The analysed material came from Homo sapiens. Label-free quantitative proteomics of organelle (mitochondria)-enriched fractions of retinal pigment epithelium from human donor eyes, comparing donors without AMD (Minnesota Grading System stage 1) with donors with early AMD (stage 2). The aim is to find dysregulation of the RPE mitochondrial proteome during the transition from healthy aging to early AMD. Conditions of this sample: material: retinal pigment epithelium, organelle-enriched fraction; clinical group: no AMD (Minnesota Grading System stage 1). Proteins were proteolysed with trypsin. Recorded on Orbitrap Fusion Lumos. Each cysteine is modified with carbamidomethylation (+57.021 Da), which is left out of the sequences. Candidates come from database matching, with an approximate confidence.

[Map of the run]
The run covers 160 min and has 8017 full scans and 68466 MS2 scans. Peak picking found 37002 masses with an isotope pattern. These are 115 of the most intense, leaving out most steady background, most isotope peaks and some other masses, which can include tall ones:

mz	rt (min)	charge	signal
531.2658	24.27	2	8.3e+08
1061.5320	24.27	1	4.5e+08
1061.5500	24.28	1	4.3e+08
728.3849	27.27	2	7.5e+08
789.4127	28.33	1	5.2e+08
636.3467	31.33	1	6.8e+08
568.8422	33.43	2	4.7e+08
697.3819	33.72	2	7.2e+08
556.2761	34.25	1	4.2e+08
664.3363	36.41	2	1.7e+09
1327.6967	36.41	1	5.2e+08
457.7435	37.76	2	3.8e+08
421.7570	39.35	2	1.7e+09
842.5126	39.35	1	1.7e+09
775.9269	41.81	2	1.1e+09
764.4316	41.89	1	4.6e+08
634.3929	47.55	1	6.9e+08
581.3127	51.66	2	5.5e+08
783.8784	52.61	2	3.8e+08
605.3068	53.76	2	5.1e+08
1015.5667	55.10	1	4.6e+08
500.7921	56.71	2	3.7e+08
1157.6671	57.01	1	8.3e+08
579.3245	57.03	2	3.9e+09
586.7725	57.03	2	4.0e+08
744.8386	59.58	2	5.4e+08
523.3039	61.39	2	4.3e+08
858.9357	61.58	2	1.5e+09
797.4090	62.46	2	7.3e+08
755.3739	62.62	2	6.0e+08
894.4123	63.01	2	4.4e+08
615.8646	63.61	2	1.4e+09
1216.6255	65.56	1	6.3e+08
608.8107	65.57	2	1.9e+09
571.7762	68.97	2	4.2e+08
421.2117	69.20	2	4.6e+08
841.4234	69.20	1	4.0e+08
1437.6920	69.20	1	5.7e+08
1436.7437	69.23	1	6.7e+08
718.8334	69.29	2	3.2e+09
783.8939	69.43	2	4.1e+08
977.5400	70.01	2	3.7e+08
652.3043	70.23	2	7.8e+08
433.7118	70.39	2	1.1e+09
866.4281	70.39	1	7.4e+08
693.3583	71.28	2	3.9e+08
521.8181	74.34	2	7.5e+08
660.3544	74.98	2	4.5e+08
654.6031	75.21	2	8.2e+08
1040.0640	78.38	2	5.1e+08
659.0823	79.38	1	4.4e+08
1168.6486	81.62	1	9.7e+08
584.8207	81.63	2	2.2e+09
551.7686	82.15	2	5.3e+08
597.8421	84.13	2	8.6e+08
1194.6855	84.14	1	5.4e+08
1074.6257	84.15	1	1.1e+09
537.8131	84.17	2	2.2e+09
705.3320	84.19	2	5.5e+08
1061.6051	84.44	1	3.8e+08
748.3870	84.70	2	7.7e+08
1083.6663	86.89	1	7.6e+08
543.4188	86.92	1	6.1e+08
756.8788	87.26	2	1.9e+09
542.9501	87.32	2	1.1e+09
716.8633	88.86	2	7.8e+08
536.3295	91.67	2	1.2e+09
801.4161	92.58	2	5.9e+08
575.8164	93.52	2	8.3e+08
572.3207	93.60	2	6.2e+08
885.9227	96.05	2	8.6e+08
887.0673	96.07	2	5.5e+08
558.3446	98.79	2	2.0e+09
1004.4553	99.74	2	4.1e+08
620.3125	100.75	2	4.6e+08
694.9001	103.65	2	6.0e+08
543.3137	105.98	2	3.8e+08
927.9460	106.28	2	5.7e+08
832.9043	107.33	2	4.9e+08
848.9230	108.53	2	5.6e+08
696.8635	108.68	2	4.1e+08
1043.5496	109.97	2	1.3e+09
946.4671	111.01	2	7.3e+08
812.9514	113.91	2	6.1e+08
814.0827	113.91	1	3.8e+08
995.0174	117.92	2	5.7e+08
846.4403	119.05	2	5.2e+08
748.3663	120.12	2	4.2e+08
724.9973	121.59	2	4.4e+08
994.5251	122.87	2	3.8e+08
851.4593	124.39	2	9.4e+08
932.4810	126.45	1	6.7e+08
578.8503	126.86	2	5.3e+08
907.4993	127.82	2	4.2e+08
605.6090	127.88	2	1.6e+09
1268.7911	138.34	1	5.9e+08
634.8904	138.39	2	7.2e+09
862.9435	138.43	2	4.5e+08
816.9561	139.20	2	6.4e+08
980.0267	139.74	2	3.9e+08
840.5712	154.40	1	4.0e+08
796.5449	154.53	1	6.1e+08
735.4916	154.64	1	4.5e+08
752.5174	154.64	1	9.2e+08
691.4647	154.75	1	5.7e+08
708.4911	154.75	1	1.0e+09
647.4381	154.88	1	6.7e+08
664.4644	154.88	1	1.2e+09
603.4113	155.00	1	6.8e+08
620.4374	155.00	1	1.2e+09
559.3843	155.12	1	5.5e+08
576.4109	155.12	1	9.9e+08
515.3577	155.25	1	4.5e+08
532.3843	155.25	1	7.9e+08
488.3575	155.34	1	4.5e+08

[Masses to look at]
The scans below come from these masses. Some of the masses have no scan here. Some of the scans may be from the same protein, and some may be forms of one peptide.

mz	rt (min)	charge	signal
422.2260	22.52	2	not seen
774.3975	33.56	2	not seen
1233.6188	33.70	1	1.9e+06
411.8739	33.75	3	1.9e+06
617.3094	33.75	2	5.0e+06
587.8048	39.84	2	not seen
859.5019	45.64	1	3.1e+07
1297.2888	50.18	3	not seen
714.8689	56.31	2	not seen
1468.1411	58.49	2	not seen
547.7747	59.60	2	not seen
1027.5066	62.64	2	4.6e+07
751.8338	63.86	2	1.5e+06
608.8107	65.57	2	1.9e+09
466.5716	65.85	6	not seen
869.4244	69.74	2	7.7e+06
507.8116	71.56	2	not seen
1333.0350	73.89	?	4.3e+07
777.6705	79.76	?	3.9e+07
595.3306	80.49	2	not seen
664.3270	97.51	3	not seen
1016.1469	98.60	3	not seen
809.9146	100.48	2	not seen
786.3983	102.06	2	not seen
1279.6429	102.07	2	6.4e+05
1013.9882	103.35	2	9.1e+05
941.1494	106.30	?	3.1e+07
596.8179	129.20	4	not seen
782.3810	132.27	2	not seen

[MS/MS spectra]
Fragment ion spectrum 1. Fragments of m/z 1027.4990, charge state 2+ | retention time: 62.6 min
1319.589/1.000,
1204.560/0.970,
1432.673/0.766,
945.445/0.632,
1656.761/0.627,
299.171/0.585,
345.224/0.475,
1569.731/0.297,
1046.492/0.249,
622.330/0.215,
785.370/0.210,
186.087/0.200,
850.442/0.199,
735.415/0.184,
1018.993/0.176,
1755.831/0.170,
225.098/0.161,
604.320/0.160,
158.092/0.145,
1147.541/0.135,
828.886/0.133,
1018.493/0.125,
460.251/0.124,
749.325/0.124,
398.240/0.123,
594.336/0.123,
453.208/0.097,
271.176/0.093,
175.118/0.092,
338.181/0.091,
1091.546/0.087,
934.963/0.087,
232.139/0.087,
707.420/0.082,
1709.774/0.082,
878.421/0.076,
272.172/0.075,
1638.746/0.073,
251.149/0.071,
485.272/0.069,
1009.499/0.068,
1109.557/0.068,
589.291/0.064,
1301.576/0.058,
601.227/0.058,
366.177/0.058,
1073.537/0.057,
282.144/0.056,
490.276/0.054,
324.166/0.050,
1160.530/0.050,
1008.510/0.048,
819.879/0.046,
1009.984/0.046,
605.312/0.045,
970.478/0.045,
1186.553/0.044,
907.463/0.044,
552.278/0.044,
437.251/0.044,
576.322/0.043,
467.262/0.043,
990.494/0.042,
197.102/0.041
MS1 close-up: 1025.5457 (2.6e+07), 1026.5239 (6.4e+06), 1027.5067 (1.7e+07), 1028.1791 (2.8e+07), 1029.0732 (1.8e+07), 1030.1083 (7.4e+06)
Assignment: NALVSHLDGTTPVCEDIGR
P(correct): 0.99
Not ruled out: n/a
Ions assigned:
ion	m/z
a2	158.092
y1	175.118
b2	186.087
int. SH-CO	197.102
int. SH	225.098
y2	232.139
int. HL	251.149
a3	271.176
b3-NH3	282.144
b3	299.171
int. VSH	324.166
int. SHL	338.181
y3	345.224
int. HLD	366.177
b4	398.240
int. LVSH	437.251
int. SHLD	453.208
y4	460.251
b5-H2O	467.262
b5	485.272
y5	589.291
a6	594.336
int. PVCED	601.227
b6-H2O	604.320
b6	622.330
a7	707.420
b7	735.415
y6	749.325
y14++	785.370
y15-H2O++	819.879
y15++	828.886
b8	850.442
y16++	878.421
b9	907.463
y17++	934.963
y8	945.445
y18++	970.478
b10-H2O	990.494
b10	1008.510
precursor-H2O++	1018.493
precursor-NH3++	1018.993
y9	1046.492
b11-H2O	1091.546
b11	1109.557
y10	1147.541
y11-H2O	1186.553
y11	1204.560
y12-H2O	1301.576
y12	1319.589
y13	1432.673
y14	1569.731
y15-H2O	1638.746
y15	1656.761
b16	1709.774
y16	1755.831

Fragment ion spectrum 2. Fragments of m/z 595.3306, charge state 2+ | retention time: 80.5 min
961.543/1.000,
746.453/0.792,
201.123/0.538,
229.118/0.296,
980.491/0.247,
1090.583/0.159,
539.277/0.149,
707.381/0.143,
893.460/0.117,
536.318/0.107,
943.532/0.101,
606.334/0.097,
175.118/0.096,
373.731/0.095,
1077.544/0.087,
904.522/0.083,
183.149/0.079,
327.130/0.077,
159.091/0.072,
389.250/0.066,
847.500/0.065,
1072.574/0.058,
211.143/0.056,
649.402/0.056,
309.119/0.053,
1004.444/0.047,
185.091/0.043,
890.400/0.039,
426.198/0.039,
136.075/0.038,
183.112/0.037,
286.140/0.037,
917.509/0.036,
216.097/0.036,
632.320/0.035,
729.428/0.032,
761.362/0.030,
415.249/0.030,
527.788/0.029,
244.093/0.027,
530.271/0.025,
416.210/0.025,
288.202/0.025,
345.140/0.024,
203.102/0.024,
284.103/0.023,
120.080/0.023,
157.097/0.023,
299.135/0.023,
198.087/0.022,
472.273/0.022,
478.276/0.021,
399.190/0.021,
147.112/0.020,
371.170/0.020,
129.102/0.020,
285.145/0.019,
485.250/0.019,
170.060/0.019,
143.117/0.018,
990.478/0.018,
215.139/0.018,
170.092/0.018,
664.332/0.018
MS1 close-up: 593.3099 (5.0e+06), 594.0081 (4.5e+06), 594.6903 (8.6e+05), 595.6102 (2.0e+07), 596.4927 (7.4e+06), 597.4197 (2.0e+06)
Assignment: VEGGTPLFTLR
P(correct): 0.99
Not ruled out: n/a
Ions assigned:
ion	m/z
immonium F	120.080
y1	175.118
int. GGT-H2O	198.087
a2	201.123
int. TL	215.139
int. GGT	216.097
b2	229.118
int. EGG	244.093
b3	286.140
y2	288.202
int. EGGT	345.140
y6++	373.731
y3	389.250
y7-H2O++	415.249
b5-H2O	426.198
y9-H2O++	472.273
y4	536.318
y5	649.402
y6-NH3	729.428
y6	746.453
y7	847.500
y8	904.522
y9-H2O	943.532
y9	961.543
y10-H2O	1072.574
y10	1090.583
Another precursor seems to contribute: IPSWTGAGFVR, charge 2, m/z 595.82; its peaks: b2 211.143, y4 478.276, y6 606.334, y7 707.381, y8 893.460, y9 980.491, y10 1077.544

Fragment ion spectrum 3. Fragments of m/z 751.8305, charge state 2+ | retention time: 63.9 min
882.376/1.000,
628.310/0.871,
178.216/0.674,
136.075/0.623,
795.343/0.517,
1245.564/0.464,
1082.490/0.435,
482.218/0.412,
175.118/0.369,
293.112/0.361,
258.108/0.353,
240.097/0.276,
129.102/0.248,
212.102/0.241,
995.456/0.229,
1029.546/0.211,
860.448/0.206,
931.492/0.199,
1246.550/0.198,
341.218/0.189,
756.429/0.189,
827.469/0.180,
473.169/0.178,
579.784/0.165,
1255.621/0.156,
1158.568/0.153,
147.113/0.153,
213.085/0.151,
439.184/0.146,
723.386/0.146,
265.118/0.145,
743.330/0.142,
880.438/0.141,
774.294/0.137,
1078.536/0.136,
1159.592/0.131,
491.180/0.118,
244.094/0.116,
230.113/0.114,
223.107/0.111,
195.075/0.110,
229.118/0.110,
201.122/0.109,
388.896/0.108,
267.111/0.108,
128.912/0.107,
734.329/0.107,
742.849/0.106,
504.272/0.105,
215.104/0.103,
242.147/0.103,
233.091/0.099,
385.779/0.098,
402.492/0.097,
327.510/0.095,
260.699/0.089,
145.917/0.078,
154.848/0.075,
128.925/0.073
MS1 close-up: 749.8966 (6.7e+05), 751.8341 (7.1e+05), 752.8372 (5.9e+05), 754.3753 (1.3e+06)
Assignment: QEYSISPTDFCR
P(correct): 0.99
Not ruled out: n/a
Ions assigned:
ion	m/z
immonium Y	136.075
y1	175.118
a2	230.113
b2-H2O	240.097
b2	258.108
y3	482.218
b4-NH3	491.180
y6	795.343
y7	882.376
y8	995.456
y9	1082.490
y10	1245.564

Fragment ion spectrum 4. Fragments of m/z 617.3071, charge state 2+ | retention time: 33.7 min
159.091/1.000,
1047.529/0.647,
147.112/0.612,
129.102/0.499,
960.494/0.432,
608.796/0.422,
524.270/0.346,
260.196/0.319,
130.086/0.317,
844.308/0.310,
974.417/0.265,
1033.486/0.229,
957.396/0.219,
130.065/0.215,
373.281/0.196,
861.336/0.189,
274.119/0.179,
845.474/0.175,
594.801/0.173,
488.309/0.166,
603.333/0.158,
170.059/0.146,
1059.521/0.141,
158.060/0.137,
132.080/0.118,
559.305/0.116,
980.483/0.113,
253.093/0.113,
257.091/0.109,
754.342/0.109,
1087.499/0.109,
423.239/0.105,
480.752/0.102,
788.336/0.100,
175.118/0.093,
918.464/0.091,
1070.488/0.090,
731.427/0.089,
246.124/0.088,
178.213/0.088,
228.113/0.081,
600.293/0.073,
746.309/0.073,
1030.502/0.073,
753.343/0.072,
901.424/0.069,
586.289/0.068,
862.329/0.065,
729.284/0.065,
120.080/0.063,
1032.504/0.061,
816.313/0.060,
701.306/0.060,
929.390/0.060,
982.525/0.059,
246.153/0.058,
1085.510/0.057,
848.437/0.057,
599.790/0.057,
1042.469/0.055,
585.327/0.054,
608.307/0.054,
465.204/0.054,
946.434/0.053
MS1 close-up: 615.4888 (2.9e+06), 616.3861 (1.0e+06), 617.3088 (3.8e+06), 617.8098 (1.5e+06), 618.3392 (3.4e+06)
Assignment: WSDNKDDILK
P(correct): 0.99
Not ruled out: n/a
Ions assigned:
ion	m/z
y1-H2O	129.102
y1-NH3	130.086
y1	147.112
immonium W	159.091
a2	246.124
y2	260.196
b2	274.119
y3	373.281
y7++	423.239
y8++	480.752
y4	488.309
y9++	524.270
y5-H2O	585.327
y5	603.333
precursor-H2O++	608.307
precursor-NH3++	608.796
b6-NH3	729.284
y6	731.427
b6	746.309
b7-NH3	844.308
y7	845.474
b7	861.336
b8-NH3	957.396
y8	960.494
b8	974.417
y9-NH3	1030.502
y9	1047.529
b9-NH3	1070.488
b9	1087.499

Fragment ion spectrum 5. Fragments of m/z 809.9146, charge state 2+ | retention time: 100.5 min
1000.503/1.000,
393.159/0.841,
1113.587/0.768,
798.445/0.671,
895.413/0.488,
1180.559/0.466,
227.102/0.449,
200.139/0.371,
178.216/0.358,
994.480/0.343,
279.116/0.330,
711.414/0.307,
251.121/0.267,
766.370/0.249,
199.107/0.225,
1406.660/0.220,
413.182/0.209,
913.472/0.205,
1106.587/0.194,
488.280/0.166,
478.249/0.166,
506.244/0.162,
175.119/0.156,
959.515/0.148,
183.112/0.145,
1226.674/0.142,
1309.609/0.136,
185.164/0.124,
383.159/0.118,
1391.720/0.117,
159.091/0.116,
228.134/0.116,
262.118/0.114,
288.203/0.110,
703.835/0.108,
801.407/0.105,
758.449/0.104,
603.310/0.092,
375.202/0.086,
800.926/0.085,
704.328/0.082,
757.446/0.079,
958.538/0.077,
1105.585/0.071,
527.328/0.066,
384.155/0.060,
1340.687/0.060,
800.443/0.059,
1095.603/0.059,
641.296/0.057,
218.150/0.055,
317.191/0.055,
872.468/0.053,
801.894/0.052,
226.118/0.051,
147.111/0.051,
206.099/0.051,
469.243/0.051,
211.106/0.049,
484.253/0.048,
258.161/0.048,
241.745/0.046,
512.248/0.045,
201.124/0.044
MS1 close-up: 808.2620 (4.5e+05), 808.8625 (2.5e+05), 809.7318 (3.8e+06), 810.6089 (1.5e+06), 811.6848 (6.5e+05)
Assignment: MFNIISDSPSPIAAR
P(correct): 0.99
Not ruled out: n/a
Ions assigned:
ion	m/z
y1	175.119
int. IS-H2O	183.112
int. NI-CO	200.139
int. IS	201.124
int. NI	228.134
a2	251.121
int. FN	262.118
b2	279.116
y3	317.191
int. FNI	375.202
b3	393.159
a4	478.249
b4	506.244
y5	527.328
y7	711.414
y8	798.445
precursor-NH3++	801.407
y9	913.472
y10	1000.503
y11	1113.587
y12	1226.674

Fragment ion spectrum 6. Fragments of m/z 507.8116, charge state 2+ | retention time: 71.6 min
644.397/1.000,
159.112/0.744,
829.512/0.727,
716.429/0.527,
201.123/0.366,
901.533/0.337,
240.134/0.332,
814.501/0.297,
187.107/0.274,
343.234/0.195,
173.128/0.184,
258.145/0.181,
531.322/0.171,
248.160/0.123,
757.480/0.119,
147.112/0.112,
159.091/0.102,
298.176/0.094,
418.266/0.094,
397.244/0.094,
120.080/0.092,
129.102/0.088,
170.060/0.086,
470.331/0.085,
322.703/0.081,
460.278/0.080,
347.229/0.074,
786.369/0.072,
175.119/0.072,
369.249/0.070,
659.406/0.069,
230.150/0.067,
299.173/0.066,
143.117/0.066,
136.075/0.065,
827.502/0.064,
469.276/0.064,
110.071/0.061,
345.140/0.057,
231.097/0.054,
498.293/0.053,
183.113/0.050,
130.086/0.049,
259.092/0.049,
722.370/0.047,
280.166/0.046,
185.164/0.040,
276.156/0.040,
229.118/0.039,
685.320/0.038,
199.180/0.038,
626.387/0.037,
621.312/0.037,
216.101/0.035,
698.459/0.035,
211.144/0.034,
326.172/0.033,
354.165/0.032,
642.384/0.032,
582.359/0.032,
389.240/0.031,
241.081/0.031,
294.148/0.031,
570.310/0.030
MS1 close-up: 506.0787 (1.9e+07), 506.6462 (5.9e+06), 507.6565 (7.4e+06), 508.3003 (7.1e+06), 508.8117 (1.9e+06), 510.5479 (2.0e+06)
Assignment: LSGLPSLVTK
P(correct): 0.99
Not ruled out: n/a
Ions assigned:
ion	m/z
y1-H2O	129.102
y1-NH3	130.086
y1	147.112
a2	173.128
b2-H2O	183.113
b2	201.123
int. LP	211.144
a3	230.150
b3-H2O	240.134
y2	248.160
b3	258.145
int. LPS-H2O	280.166
int. LPS	298.176
y6++	322.703
y3	347.229
int. PSLV	397.244
int. PSLVT	498.293
y6-H2O	626.387
y6	644.397
y7	757.480
y8	814.501
y9	901.533
Another precursor seems to contribute: SVLGQLGITK, charge 2, m/z 508.31; its peaks: b2 187.107, y4 418.266, y6 659.406, y7 716.429, y8 829.512

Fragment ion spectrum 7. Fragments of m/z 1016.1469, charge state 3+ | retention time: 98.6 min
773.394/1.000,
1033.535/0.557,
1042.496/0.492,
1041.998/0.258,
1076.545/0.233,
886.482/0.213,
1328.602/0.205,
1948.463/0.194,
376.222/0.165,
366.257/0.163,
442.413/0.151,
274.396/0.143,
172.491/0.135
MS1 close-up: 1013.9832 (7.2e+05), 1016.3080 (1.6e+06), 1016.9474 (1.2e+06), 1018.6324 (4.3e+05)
Assignment: LGYETTDALPESSTCSSTLFLPHYASAK
P(correct): 0.60
Not ruled out: n/a
Ions assigned:
ion	m/z
y4	376.222
y7	773.394
y8	886.482
y9	1033.535
y19++	1041.998
y19++ isotope	1042.496

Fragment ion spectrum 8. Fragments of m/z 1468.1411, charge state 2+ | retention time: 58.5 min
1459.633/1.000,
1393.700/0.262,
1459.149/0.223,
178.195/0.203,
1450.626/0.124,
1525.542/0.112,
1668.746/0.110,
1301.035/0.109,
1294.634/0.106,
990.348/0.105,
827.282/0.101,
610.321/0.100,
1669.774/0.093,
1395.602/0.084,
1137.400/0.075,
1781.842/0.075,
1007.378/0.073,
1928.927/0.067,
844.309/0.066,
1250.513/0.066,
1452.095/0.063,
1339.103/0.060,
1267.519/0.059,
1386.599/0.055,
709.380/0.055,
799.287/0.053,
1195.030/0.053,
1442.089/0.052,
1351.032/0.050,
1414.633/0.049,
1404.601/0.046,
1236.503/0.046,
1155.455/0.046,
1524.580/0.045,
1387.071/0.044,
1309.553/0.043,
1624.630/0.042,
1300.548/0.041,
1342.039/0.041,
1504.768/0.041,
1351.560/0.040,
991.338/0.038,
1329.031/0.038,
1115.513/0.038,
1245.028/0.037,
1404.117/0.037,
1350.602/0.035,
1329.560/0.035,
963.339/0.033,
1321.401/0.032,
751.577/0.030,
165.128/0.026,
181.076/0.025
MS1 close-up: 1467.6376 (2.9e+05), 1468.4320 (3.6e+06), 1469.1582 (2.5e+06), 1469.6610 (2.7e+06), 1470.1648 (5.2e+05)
Assignment: QMGTECHYFICDVGNREEVYQTAK
P(correct): 0.90
Not ruled out: n/a
Ions assigned:
ion	m/z
y5	610.321
y6	709.380
b7-NH3	827.282
b7	844.309
b8-NH3	990.348
b8	1007.378
b9-NH3	1137.400
y19++	1195.030
b20-NH3++	1236.503
b20++	1245.028
b10-NH3	1250.513
b10	1267.519
y11	1294.634
b21-NH3++	1300.548
b22-NH3++	1351.032
b23-NH3++	1386.599
y12	1393.700
y23-NH3++	1395.602
y23++	1404.117
precursor-H2O++	1459.149
precursor-NH3++	1459.633
b12-H2O	1524.580
b12-NH3	1525.542
b13-NH3	1624.630
y14	1668.746
y15	1781.842
y16	1928.927

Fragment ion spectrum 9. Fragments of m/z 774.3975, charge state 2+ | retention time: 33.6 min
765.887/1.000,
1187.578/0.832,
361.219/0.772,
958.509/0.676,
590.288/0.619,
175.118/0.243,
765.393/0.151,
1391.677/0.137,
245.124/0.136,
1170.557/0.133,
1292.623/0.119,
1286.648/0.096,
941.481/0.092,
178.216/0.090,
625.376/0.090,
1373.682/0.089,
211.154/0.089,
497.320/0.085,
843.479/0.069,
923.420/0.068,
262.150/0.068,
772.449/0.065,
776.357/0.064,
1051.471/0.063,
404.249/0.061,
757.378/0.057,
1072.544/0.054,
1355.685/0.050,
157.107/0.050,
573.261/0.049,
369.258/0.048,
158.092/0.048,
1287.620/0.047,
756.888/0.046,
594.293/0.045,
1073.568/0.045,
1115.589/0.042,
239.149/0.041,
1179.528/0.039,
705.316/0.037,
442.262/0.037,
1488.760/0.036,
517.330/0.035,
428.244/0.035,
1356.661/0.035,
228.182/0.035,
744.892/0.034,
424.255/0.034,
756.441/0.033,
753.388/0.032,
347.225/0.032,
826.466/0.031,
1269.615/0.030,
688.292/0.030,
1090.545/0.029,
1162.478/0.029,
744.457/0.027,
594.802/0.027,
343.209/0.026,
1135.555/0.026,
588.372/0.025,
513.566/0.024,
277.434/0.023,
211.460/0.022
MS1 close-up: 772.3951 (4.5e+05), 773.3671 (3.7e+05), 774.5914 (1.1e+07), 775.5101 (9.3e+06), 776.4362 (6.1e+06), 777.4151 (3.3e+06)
Assignment: RVLQQFADNDVSR
P(correct): 0.99
Not ruled out: n/a
Ions assigned:
ion	m/z
y1-H2O	157.107
y1-NH3	158.092
y1	175.118
a2	228.182
b2-NH3	239.149
y2-NH3	245.124
y2	262.150
y3-H2O	343.209
y3	361.219
b3	369.258
b4	497.320
y5-NH3	573.261
y5	590.288
b10++	594.293
b5	625.376
y6-NH3	688.292
y6	705.316
precursor-H2O++	765.393
precursor-NH3++	765.887
b6	772.449
y7	776.357
b7-NH3	826.466
b7	843.479
y8	923.420
b8-NH3	941.481
b8	958.509
y9	1051.471
b9	1072.544
b10-NH3	1170.557
y10	1179.528
b10	1187.578
b11-NH3	1269.615
b11	1286.648
y11	1292.623
b12-H2O	1355.685
b12-NH3	1356.661
b12	1373.682
y12	1391.677

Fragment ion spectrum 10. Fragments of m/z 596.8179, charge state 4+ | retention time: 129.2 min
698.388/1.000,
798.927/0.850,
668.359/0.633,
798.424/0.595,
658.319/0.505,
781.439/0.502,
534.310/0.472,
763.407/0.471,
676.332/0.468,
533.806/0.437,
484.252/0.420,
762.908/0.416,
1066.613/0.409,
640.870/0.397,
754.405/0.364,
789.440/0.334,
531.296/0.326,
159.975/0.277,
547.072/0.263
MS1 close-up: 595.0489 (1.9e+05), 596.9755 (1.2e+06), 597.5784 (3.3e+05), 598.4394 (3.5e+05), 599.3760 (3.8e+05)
Assignment: QIGYDVLAEDTITALLHNNRK
P(correct): 0.90
Not ruled out: n/a
Ions assigned:
ion	m/z
y4	531.296
y9++	533.806
y9++ isotope	534.310
y11++	640.870
b6-H2O	658.319
y5	668.359
b6	676.332
y12++	698.388
y13-NH3++	754.405
y13++	762.908
y13++ isotope	763.407
y6	781.439
y14++	798.424
y14++ isotope	798.927
y9	1066.613

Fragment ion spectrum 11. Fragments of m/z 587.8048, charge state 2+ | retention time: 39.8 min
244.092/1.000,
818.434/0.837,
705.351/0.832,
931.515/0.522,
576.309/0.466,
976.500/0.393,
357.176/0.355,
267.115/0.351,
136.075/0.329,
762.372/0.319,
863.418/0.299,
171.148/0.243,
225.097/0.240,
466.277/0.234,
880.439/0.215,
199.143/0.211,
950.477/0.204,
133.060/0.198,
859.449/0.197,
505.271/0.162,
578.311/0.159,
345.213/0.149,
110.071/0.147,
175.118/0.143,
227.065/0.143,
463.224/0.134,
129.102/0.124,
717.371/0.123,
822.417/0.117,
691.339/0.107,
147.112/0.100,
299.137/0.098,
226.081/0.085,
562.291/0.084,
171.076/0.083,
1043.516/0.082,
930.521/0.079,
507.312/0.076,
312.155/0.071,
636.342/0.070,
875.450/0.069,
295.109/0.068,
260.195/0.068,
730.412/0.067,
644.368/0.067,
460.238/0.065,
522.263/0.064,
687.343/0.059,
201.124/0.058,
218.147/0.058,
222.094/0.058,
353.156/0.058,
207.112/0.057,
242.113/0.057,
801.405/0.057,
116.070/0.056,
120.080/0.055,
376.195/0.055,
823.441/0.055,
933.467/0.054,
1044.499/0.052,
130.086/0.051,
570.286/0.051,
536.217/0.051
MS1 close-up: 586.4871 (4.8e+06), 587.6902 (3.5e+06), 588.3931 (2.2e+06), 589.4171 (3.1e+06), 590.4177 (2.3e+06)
Assignment: DQLLEASAATR
P(correct): 0.99
Not ruled out: n/a
Ions assigned:
ion	m/z
y1	175.118
b2-H2O	226.081
b2-NH3	227.065
b2	244.092
b3	357.176
y5	505.271
y6	576.309
y7-H2O	687.343
y7	705.351
y8-NH3	801.405
y8	818.434
y9	931.515

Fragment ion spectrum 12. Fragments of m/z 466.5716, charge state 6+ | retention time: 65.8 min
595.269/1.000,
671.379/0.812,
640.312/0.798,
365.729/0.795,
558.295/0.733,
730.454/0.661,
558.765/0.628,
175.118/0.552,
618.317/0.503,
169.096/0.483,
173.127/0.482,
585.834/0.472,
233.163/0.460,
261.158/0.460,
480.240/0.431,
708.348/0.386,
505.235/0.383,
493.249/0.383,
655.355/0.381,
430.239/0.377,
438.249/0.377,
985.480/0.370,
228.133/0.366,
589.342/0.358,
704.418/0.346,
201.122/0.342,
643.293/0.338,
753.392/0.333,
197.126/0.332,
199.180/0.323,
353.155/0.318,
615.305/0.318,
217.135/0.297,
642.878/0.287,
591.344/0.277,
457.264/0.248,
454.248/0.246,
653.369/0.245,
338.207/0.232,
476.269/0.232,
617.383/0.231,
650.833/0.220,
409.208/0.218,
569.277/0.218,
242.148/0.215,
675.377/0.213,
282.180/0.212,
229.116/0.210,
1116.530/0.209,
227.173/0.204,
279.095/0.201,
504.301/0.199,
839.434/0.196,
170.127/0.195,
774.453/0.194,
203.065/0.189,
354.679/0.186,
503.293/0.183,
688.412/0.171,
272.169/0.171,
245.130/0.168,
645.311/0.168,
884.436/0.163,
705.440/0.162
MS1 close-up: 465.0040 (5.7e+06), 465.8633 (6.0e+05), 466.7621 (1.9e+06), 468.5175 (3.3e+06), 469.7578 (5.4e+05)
Assignment: no peptide assigned

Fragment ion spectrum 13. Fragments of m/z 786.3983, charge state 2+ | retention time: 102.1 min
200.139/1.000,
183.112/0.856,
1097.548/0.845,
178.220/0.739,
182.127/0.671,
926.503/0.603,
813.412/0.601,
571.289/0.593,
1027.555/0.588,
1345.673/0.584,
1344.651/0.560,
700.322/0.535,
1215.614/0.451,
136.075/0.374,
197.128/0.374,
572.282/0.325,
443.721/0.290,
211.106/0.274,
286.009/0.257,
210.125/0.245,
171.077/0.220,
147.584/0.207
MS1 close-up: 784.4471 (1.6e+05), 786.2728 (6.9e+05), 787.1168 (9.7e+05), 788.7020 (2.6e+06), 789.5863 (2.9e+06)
Assignment: QVETSTILENYFK
P(correct): 0.99
Not ruled out: n/a
Ions assigned:
ion	m/z
immonium Y	136.075
a2	200.139
b2-H2O	210.125
b2-NH3	211.106
y4	571.289
y5	700.322
y6	813.412
y7	926.503
y8	1027.555
b10-H2O	1097.548
y10	1215.614
y11	1344.651

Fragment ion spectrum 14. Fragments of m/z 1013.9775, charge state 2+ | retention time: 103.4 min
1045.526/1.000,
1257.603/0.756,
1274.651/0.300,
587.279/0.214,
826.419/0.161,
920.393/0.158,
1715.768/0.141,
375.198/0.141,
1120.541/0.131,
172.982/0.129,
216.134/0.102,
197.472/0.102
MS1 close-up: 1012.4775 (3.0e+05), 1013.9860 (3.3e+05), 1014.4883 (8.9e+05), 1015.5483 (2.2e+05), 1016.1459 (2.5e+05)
Assignment: ASCGPPSLPDPTFLPDAER
P(correct): 0.90
Not ruled out: n/a
Ions assigned:
ion	m/z
y3	375.198
y5	587.279
y15++	826.419
y9	1045.526
y11	1257.603

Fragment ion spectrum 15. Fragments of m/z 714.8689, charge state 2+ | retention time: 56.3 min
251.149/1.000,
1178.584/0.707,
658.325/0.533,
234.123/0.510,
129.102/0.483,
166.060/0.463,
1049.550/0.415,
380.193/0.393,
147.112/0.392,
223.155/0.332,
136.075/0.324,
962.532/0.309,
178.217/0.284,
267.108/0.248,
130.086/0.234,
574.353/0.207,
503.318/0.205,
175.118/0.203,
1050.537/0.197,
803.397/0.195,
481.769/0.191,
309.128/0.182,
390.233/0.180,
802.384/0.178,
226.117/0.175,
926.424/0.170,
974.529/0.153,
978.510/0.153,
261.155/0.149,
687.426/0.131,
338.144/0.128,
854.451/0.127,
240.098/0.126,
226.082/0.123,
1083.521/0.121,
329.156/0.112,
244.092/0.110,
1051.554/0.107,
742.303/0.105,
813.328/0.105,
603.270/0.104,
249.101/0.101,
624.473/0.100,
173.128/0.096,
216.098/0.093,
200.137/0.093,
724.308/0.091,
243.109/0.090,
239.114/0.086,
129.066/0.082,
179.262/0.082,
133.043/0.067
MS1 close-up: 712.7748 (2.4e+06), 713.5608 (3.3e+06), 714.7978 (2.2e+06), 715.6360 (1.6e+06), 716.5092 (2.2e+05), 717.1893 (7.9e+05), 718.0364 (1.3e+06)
Assignment: IHEACMLALGSVK
P(correct): 0.99
Not ruled out: n/a
Ions assigned:
ion	m/z
y1-H2O	129.102
y1-NH3	130.086
immonium C(cam)	133.043
y1	147.112
a2	223.155
int. HE-CO	239.114
b2	251.149
int. HE	267.108
int. HEA	338.144
b3	380.193
y4	390.233
y5	503.318
y6	574.353
y12++	658.325
b6	742.303
b8	926.424
y9	978.510
y10	1049.550
y11	1178.584

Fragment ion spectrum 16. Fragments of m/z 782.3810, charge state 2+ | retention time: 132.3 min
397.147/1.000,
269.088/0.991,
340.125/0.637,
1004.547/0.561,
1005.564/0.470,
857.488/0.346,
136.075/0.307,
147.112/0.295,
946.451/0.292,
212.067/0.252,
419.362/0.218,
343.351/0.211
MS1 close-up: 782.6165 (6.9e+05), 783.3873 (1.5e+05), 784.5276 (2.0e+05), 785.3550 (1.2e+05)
Assignment: N(-nh3)NGAGYFLEHLAFK
P(correct): 0.35
Not ruled out: NN(-nh3)GAGYFLEHLAFK [0.35]
Ions assigned (first sequence):
ion	m/z
immonium Y	136.075
y1	147.112
b2	212.067
b3	269.088
b4	340.125
b5	397.147
y7	857.488
y8	1004.547

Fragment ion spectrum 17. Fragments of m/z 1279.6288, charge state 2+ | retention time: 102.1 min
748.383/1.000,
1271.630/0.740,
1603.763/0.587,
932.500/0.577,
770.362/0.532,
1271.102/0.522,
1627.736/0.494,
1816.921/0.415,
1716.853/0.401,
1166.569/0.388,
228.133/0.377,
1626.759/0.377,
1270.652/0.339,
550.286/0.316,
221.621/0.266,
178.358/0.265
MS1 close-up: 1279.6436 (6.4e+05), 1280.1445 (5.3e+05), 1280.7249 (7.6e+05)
Assignment: VQETGDIVISNAYVDLAPTSGTSAK, carrying a sodium ion in place of a proton (+21.982 Da) at an undetermined site
P(correct): 0.40
Not ruled out: n/a
Ions assigned:
ion	m/z
b2	228.133
y6	550.286
y8	748.383
y10	932.500
precursor-H2O++	1270.652
precursor-NH3++	1271.102
y16	1603.763
b15	1626.759
y17	1716.853

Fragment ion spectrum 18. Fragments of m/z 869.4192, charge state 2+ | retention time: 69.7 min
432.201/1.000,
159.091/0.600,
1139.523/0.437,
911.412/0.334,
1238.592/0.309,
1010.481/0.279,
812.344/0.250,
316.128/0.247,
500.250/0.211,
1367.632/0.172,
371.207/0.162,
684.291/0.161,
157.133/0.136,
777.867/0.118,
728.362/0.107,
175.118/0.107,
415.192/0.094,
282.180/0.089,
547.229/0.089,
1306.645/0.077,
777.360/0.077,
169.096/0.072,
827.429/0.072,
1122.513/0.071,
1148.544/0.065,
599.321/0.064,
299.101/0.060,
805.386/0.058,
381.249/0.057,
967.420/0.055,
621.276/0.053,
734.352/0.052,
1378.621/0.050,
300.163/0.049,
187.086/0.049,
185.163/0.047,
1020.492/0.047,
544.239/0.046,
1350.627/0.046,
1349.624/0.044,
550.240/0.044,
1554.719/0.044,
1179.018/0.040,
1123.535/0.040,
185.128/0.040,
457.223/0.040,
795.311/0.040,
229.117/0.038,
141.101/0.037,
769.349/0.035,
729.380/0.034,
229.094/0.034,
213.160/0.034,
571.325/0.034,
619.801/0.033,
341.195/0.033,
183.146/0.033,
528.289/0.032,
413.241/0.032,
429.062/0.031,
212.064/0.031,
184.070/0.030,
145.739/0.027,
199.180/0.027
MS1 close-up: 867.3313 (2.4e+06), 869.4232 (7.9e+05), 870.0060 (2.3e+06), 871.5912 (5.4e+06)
Assignment: ALWEVEVVQHDPCR
P(correct): 0.99
Not ruled out: n/a
Ions assigned:
ion	m/z
a2	157.133
immonium W	159.091
y1	175.118
b2	185.128
int. EV	229.117
int. WE	316.128
b3	371.207
y3	432.201
b4	500.250
int. WEVE	544.239
y4	547.229
a5	571.325
b5	599.321
y10++	619.801
y5	684.291
b6	728.362
y12++	777.360
y12++ isotope	777.867
y6-NH3	795.311
y6	812.344
b7	827.429
y7	911.412
y8	1010.481
y9	1139.523
y10	1238.592
b11	1306.645
y11-H2O	1349.624
y11-H2O isotope	1350.627
y11	1367.632

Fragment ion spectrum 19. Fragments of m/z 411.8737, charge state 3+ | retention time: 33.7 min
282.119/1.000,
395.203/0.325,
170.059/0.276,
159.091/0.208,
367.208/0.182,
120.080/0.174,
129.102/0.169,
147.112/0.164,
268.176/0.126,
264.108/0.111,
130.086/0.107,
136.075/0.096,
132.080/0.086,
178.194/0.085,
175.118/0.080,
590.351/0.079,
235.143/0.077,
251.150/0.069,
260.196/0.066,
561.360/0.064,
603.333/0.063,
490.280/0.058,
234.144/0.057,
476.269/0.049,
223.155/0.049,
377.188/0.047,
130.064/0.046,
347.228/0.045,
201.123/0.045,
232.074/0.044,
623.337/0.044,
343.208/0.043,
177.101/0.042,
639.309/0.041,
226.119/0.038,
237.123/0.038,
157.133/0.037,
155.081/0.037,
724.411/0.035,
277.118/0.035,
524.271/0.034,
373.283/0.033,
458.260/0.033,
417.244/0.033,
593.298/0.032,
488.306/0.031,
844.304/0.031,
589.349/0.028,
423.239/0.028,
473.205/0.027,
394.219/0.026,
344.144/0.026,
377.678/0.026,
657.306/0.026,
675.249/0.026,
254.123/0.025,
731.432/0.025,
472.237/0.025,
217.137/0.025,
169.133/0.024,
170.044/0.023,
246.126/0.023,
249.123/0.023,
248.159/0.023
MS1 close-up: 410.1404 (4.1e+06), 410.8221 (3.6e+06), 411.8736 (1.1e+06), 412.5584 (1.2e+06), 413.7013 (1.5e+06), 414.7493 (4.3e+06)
The same neutral mass as scan 4, in a different charge state and at about the same time. Shared peaks include that scan's y1, y2, y3, y4, y5, y6, y7++ and y9++.
Assignment: WSDNKDDILK
P(correct): 0.99
Not ruled out: n/a
Ions assigned:
ion	m/z
y1-H2O	129.102
y1-NH3	130.086
y1	147.112
immonium W	159.091
a2	246.126
y2	260.196
y3	373.283
y7++	423.239
y8-NH3++	472.237
y4	488.306
y9++	524.271
y5	603.333
y6	731.432
b7-NH3	844.304

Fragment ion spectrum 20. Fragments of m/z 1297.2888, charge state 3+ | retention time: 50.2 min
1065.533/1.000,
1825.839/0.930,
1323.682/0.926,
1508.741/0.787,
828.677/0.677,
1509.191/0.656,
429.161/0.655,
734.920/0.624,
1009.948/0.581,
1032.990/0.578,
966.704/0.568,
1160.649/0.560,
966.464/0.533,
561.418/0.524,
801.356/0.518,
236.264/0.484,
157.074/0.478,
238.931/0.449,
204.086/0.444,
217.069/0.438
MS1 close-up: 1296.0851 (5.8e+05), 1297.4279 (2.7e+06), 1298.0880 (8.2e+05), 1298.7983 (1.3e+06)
Assignment: GSSPQNTTTPKPSVEGQQPAAAAACEPVDHAQSESILK with an M+1 precursor
P(correct): 0.30
Not ruled out: GSSPQNTTTPKPSVEGQQ(deam)PAAAAACEPVDHAQSESILK [0.15]; GSSPQNTTTPKPSVEGQ(deam)QPAAAAACEPVDHAQSESILK [0.10]
Ions assigned (first sequence):
ion	m/z
y20++	1032.990
y12	1323.682
y17	1825.839

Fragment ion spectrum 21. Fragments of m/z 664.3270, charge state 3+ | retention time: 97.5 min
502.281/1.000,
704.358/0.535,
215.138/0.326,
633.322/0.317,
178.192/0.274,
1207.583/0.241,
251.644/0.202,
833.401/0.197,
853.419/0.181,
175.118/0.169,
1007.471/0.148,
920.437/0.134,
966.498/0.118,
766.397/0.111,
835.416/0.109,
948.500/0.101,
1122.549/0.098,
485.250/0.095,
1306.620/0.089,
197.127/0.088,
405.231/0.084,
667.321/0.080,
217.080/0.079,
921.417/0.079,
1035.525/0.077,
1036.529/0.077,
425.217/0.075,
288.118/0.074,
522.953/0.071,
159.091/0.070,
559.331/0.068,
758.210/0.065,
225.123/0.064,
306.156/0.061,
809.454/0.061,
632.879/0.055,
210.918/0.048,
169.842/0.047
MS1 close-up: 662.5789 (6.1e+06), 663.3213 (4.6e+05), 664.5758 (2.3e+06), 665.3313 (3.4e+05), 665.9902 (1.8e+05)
Assignment: ELGFTHVSLSSEAMPMVR
P(correct): 0.99
Not ruled out: n/a
Ions assigned:
ion	m/z
y1	175.118
a2	215.138
int. SE	217.080
b2-H2O	225.123
y4++	251.644
int. SEA	288.118
y3	405.231
int. THVS	425.217
y4-NH3	485.250
y4	502.281
y5	633.322
b6-H2O	667.321
y6	704.358
b7-H2O	766.397
y7	833.401
b8-H2O	853.419
y8	920.437
b9-H2O	966.498
y9	1007.471
y11	1207.583

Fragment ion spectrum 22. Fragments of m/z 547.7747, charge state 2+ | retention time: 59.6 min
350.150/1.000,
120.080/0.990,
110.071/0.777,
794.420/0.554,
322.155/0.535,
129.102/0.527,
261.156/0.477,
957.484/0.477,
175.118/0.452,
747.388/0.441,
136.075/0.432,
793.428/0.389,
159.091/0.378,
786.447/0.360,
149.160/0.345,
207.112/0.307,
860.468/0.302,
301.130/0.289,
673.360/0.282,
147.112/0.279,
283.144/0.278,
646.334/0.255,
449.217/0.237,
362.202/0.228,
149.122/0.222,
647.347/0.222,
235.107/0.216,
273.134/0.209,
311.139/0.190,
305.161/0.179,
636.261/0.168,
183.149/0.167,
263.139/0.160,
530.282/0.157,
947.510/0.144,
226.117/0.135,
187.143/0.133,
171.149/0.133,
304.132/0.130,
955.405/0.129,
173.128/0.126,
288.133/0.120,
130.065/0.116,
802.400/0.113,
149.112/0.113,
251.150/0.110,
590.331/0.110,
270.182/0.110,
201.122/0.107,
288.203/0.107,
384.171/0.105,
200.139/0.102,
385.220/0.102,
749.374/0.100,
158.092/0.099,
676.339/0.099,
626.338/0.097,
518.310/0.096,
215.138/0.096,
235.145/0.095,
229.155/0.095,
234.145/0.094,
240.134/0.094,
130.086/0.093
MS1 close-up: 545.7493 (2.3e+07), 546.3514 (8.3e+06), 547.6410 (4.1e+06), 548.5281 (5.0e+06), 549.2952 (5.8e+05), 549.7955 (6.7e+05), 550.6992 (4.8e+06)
Assignment: HYFEVLMR
P(correct): 0.98
Not ruled out: n/a
Ions assigned:
ion	m/z
immonium H	110.071
immonium F	120.080
immonium Y	136.075
y1-NH3	158.092
y1	175.118
a2	273.134
b2	301.130
y4	518.310
y5	647.347
y6	794.420
y7	957.484

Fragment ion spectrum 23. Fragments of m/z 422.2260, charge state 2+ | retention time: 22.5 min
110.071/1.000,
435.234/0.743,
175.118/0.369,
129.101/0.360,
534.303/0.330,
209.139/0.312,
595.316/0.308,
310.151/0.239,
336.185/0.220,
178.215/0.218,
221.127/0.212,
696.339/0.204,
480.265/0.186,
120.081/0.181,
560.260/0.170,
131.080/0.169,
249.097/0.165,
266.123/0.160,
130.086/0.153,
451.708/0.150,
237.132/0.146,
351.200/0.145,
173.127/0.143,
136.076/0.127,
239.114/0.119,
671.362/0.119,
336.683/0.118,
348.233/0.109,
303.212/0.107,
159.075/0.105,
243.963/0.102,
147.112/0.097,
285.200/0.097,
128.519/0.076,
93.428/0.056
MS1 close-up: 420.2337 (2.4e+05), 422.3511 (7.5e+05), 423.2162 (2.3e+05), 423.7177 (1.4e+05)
Assignment: ATHVPYR
P(correct): 0.90
Not ruled out: n/a
Ions assigned:
ion	m/z
immonium H	110.071
immonium Y	136.076
y1	175.118
int. HV-CO	209.139
int. HV	237.132
int. TH	239.114
b3	310.151
y5++	336.185
y3	435.234
y4	534.303
y5	671.362

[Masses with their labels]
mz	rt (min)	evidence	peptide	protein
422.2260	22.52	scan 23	ATHVPYR	KIF21A
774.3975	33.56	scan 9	RVLQQFADNDVSR	HSD17B4
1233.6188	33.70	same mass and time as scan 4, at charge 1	WSDNKDDILK	ITPR1
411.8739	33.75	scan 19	WSDNKDDILK	ITPR1
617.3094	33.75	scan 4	WSDNKDDILK	ITPR1
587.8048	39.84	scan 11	DQLLEASAATR	ITPR1
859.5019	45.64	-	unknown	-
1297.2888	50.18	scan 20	GSSPQNTTTPKPSVEGQQPAAAAACEPVDHAQSESILK with an M+1 precursor (only a guess)	INF2, if the peptide is right
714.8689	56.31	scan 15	IHEACMLALGSVK	IPO9
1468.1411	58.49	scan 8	QMGTECHYFICDVGNREEVYQTAK	DHRS3
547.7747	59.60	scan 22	HYFEVLMR	SPG11
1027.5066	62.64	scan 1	NALVSHLDGTTPVCEDIGR	UQCRC1
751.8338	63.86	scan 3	QEYSISPTDFCR	RHOT1
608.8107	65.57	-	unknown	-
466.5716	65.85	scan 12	unknown	-
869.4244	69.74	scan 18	ALWEVEVVQHDPCR	ITPR1
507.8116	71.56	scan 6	LSGLPSLVTK	ACOX2
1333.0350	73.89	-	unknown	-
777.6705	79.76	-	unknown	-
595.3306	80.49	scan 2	VEGGTPLFTLR	DLST
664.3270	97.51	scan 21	ELGFTHVSLSSEAMPMVR	OPLAH
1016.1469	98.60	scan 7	LGYETTDALPESSTCSSTLFLPHYASAK (uncertain)	HECTD3, if the peptide is right
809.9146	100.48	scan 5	MFNIISDSPSPIAAR	RASA1
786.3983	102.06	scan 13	QVETSTILENYFK	NBEAL1
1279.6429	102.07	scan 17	VQETGDIVISNAYVDLAPTSGTSAK + a sodium ion in place of a proton (+21.982 Da) (site open) (only a guess)	HSD17B4, if the peptide is right
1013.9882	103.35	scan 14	ASCGPPSLPDPTFLPDAER	CEP170B
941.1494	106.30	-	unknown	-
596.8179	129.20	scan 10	QIGYDVLAEDTITALLHNNRK	ITPR1
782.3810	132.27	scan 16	N(-nh3)NGAGYFLEHLAFK (only a guess)	UQCRC1, if the peptide is right

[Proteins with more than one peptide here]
- Scans 4, 10, 11, 18 and 19: 4 peptides of Inositol 1,4,5-trisphosphate-gated calcium channel ITPR1 (ITPR1, Q14643). These scans cover residues 226-235, 280-293, 584-604 and 1922-1932 of its 2758 residues.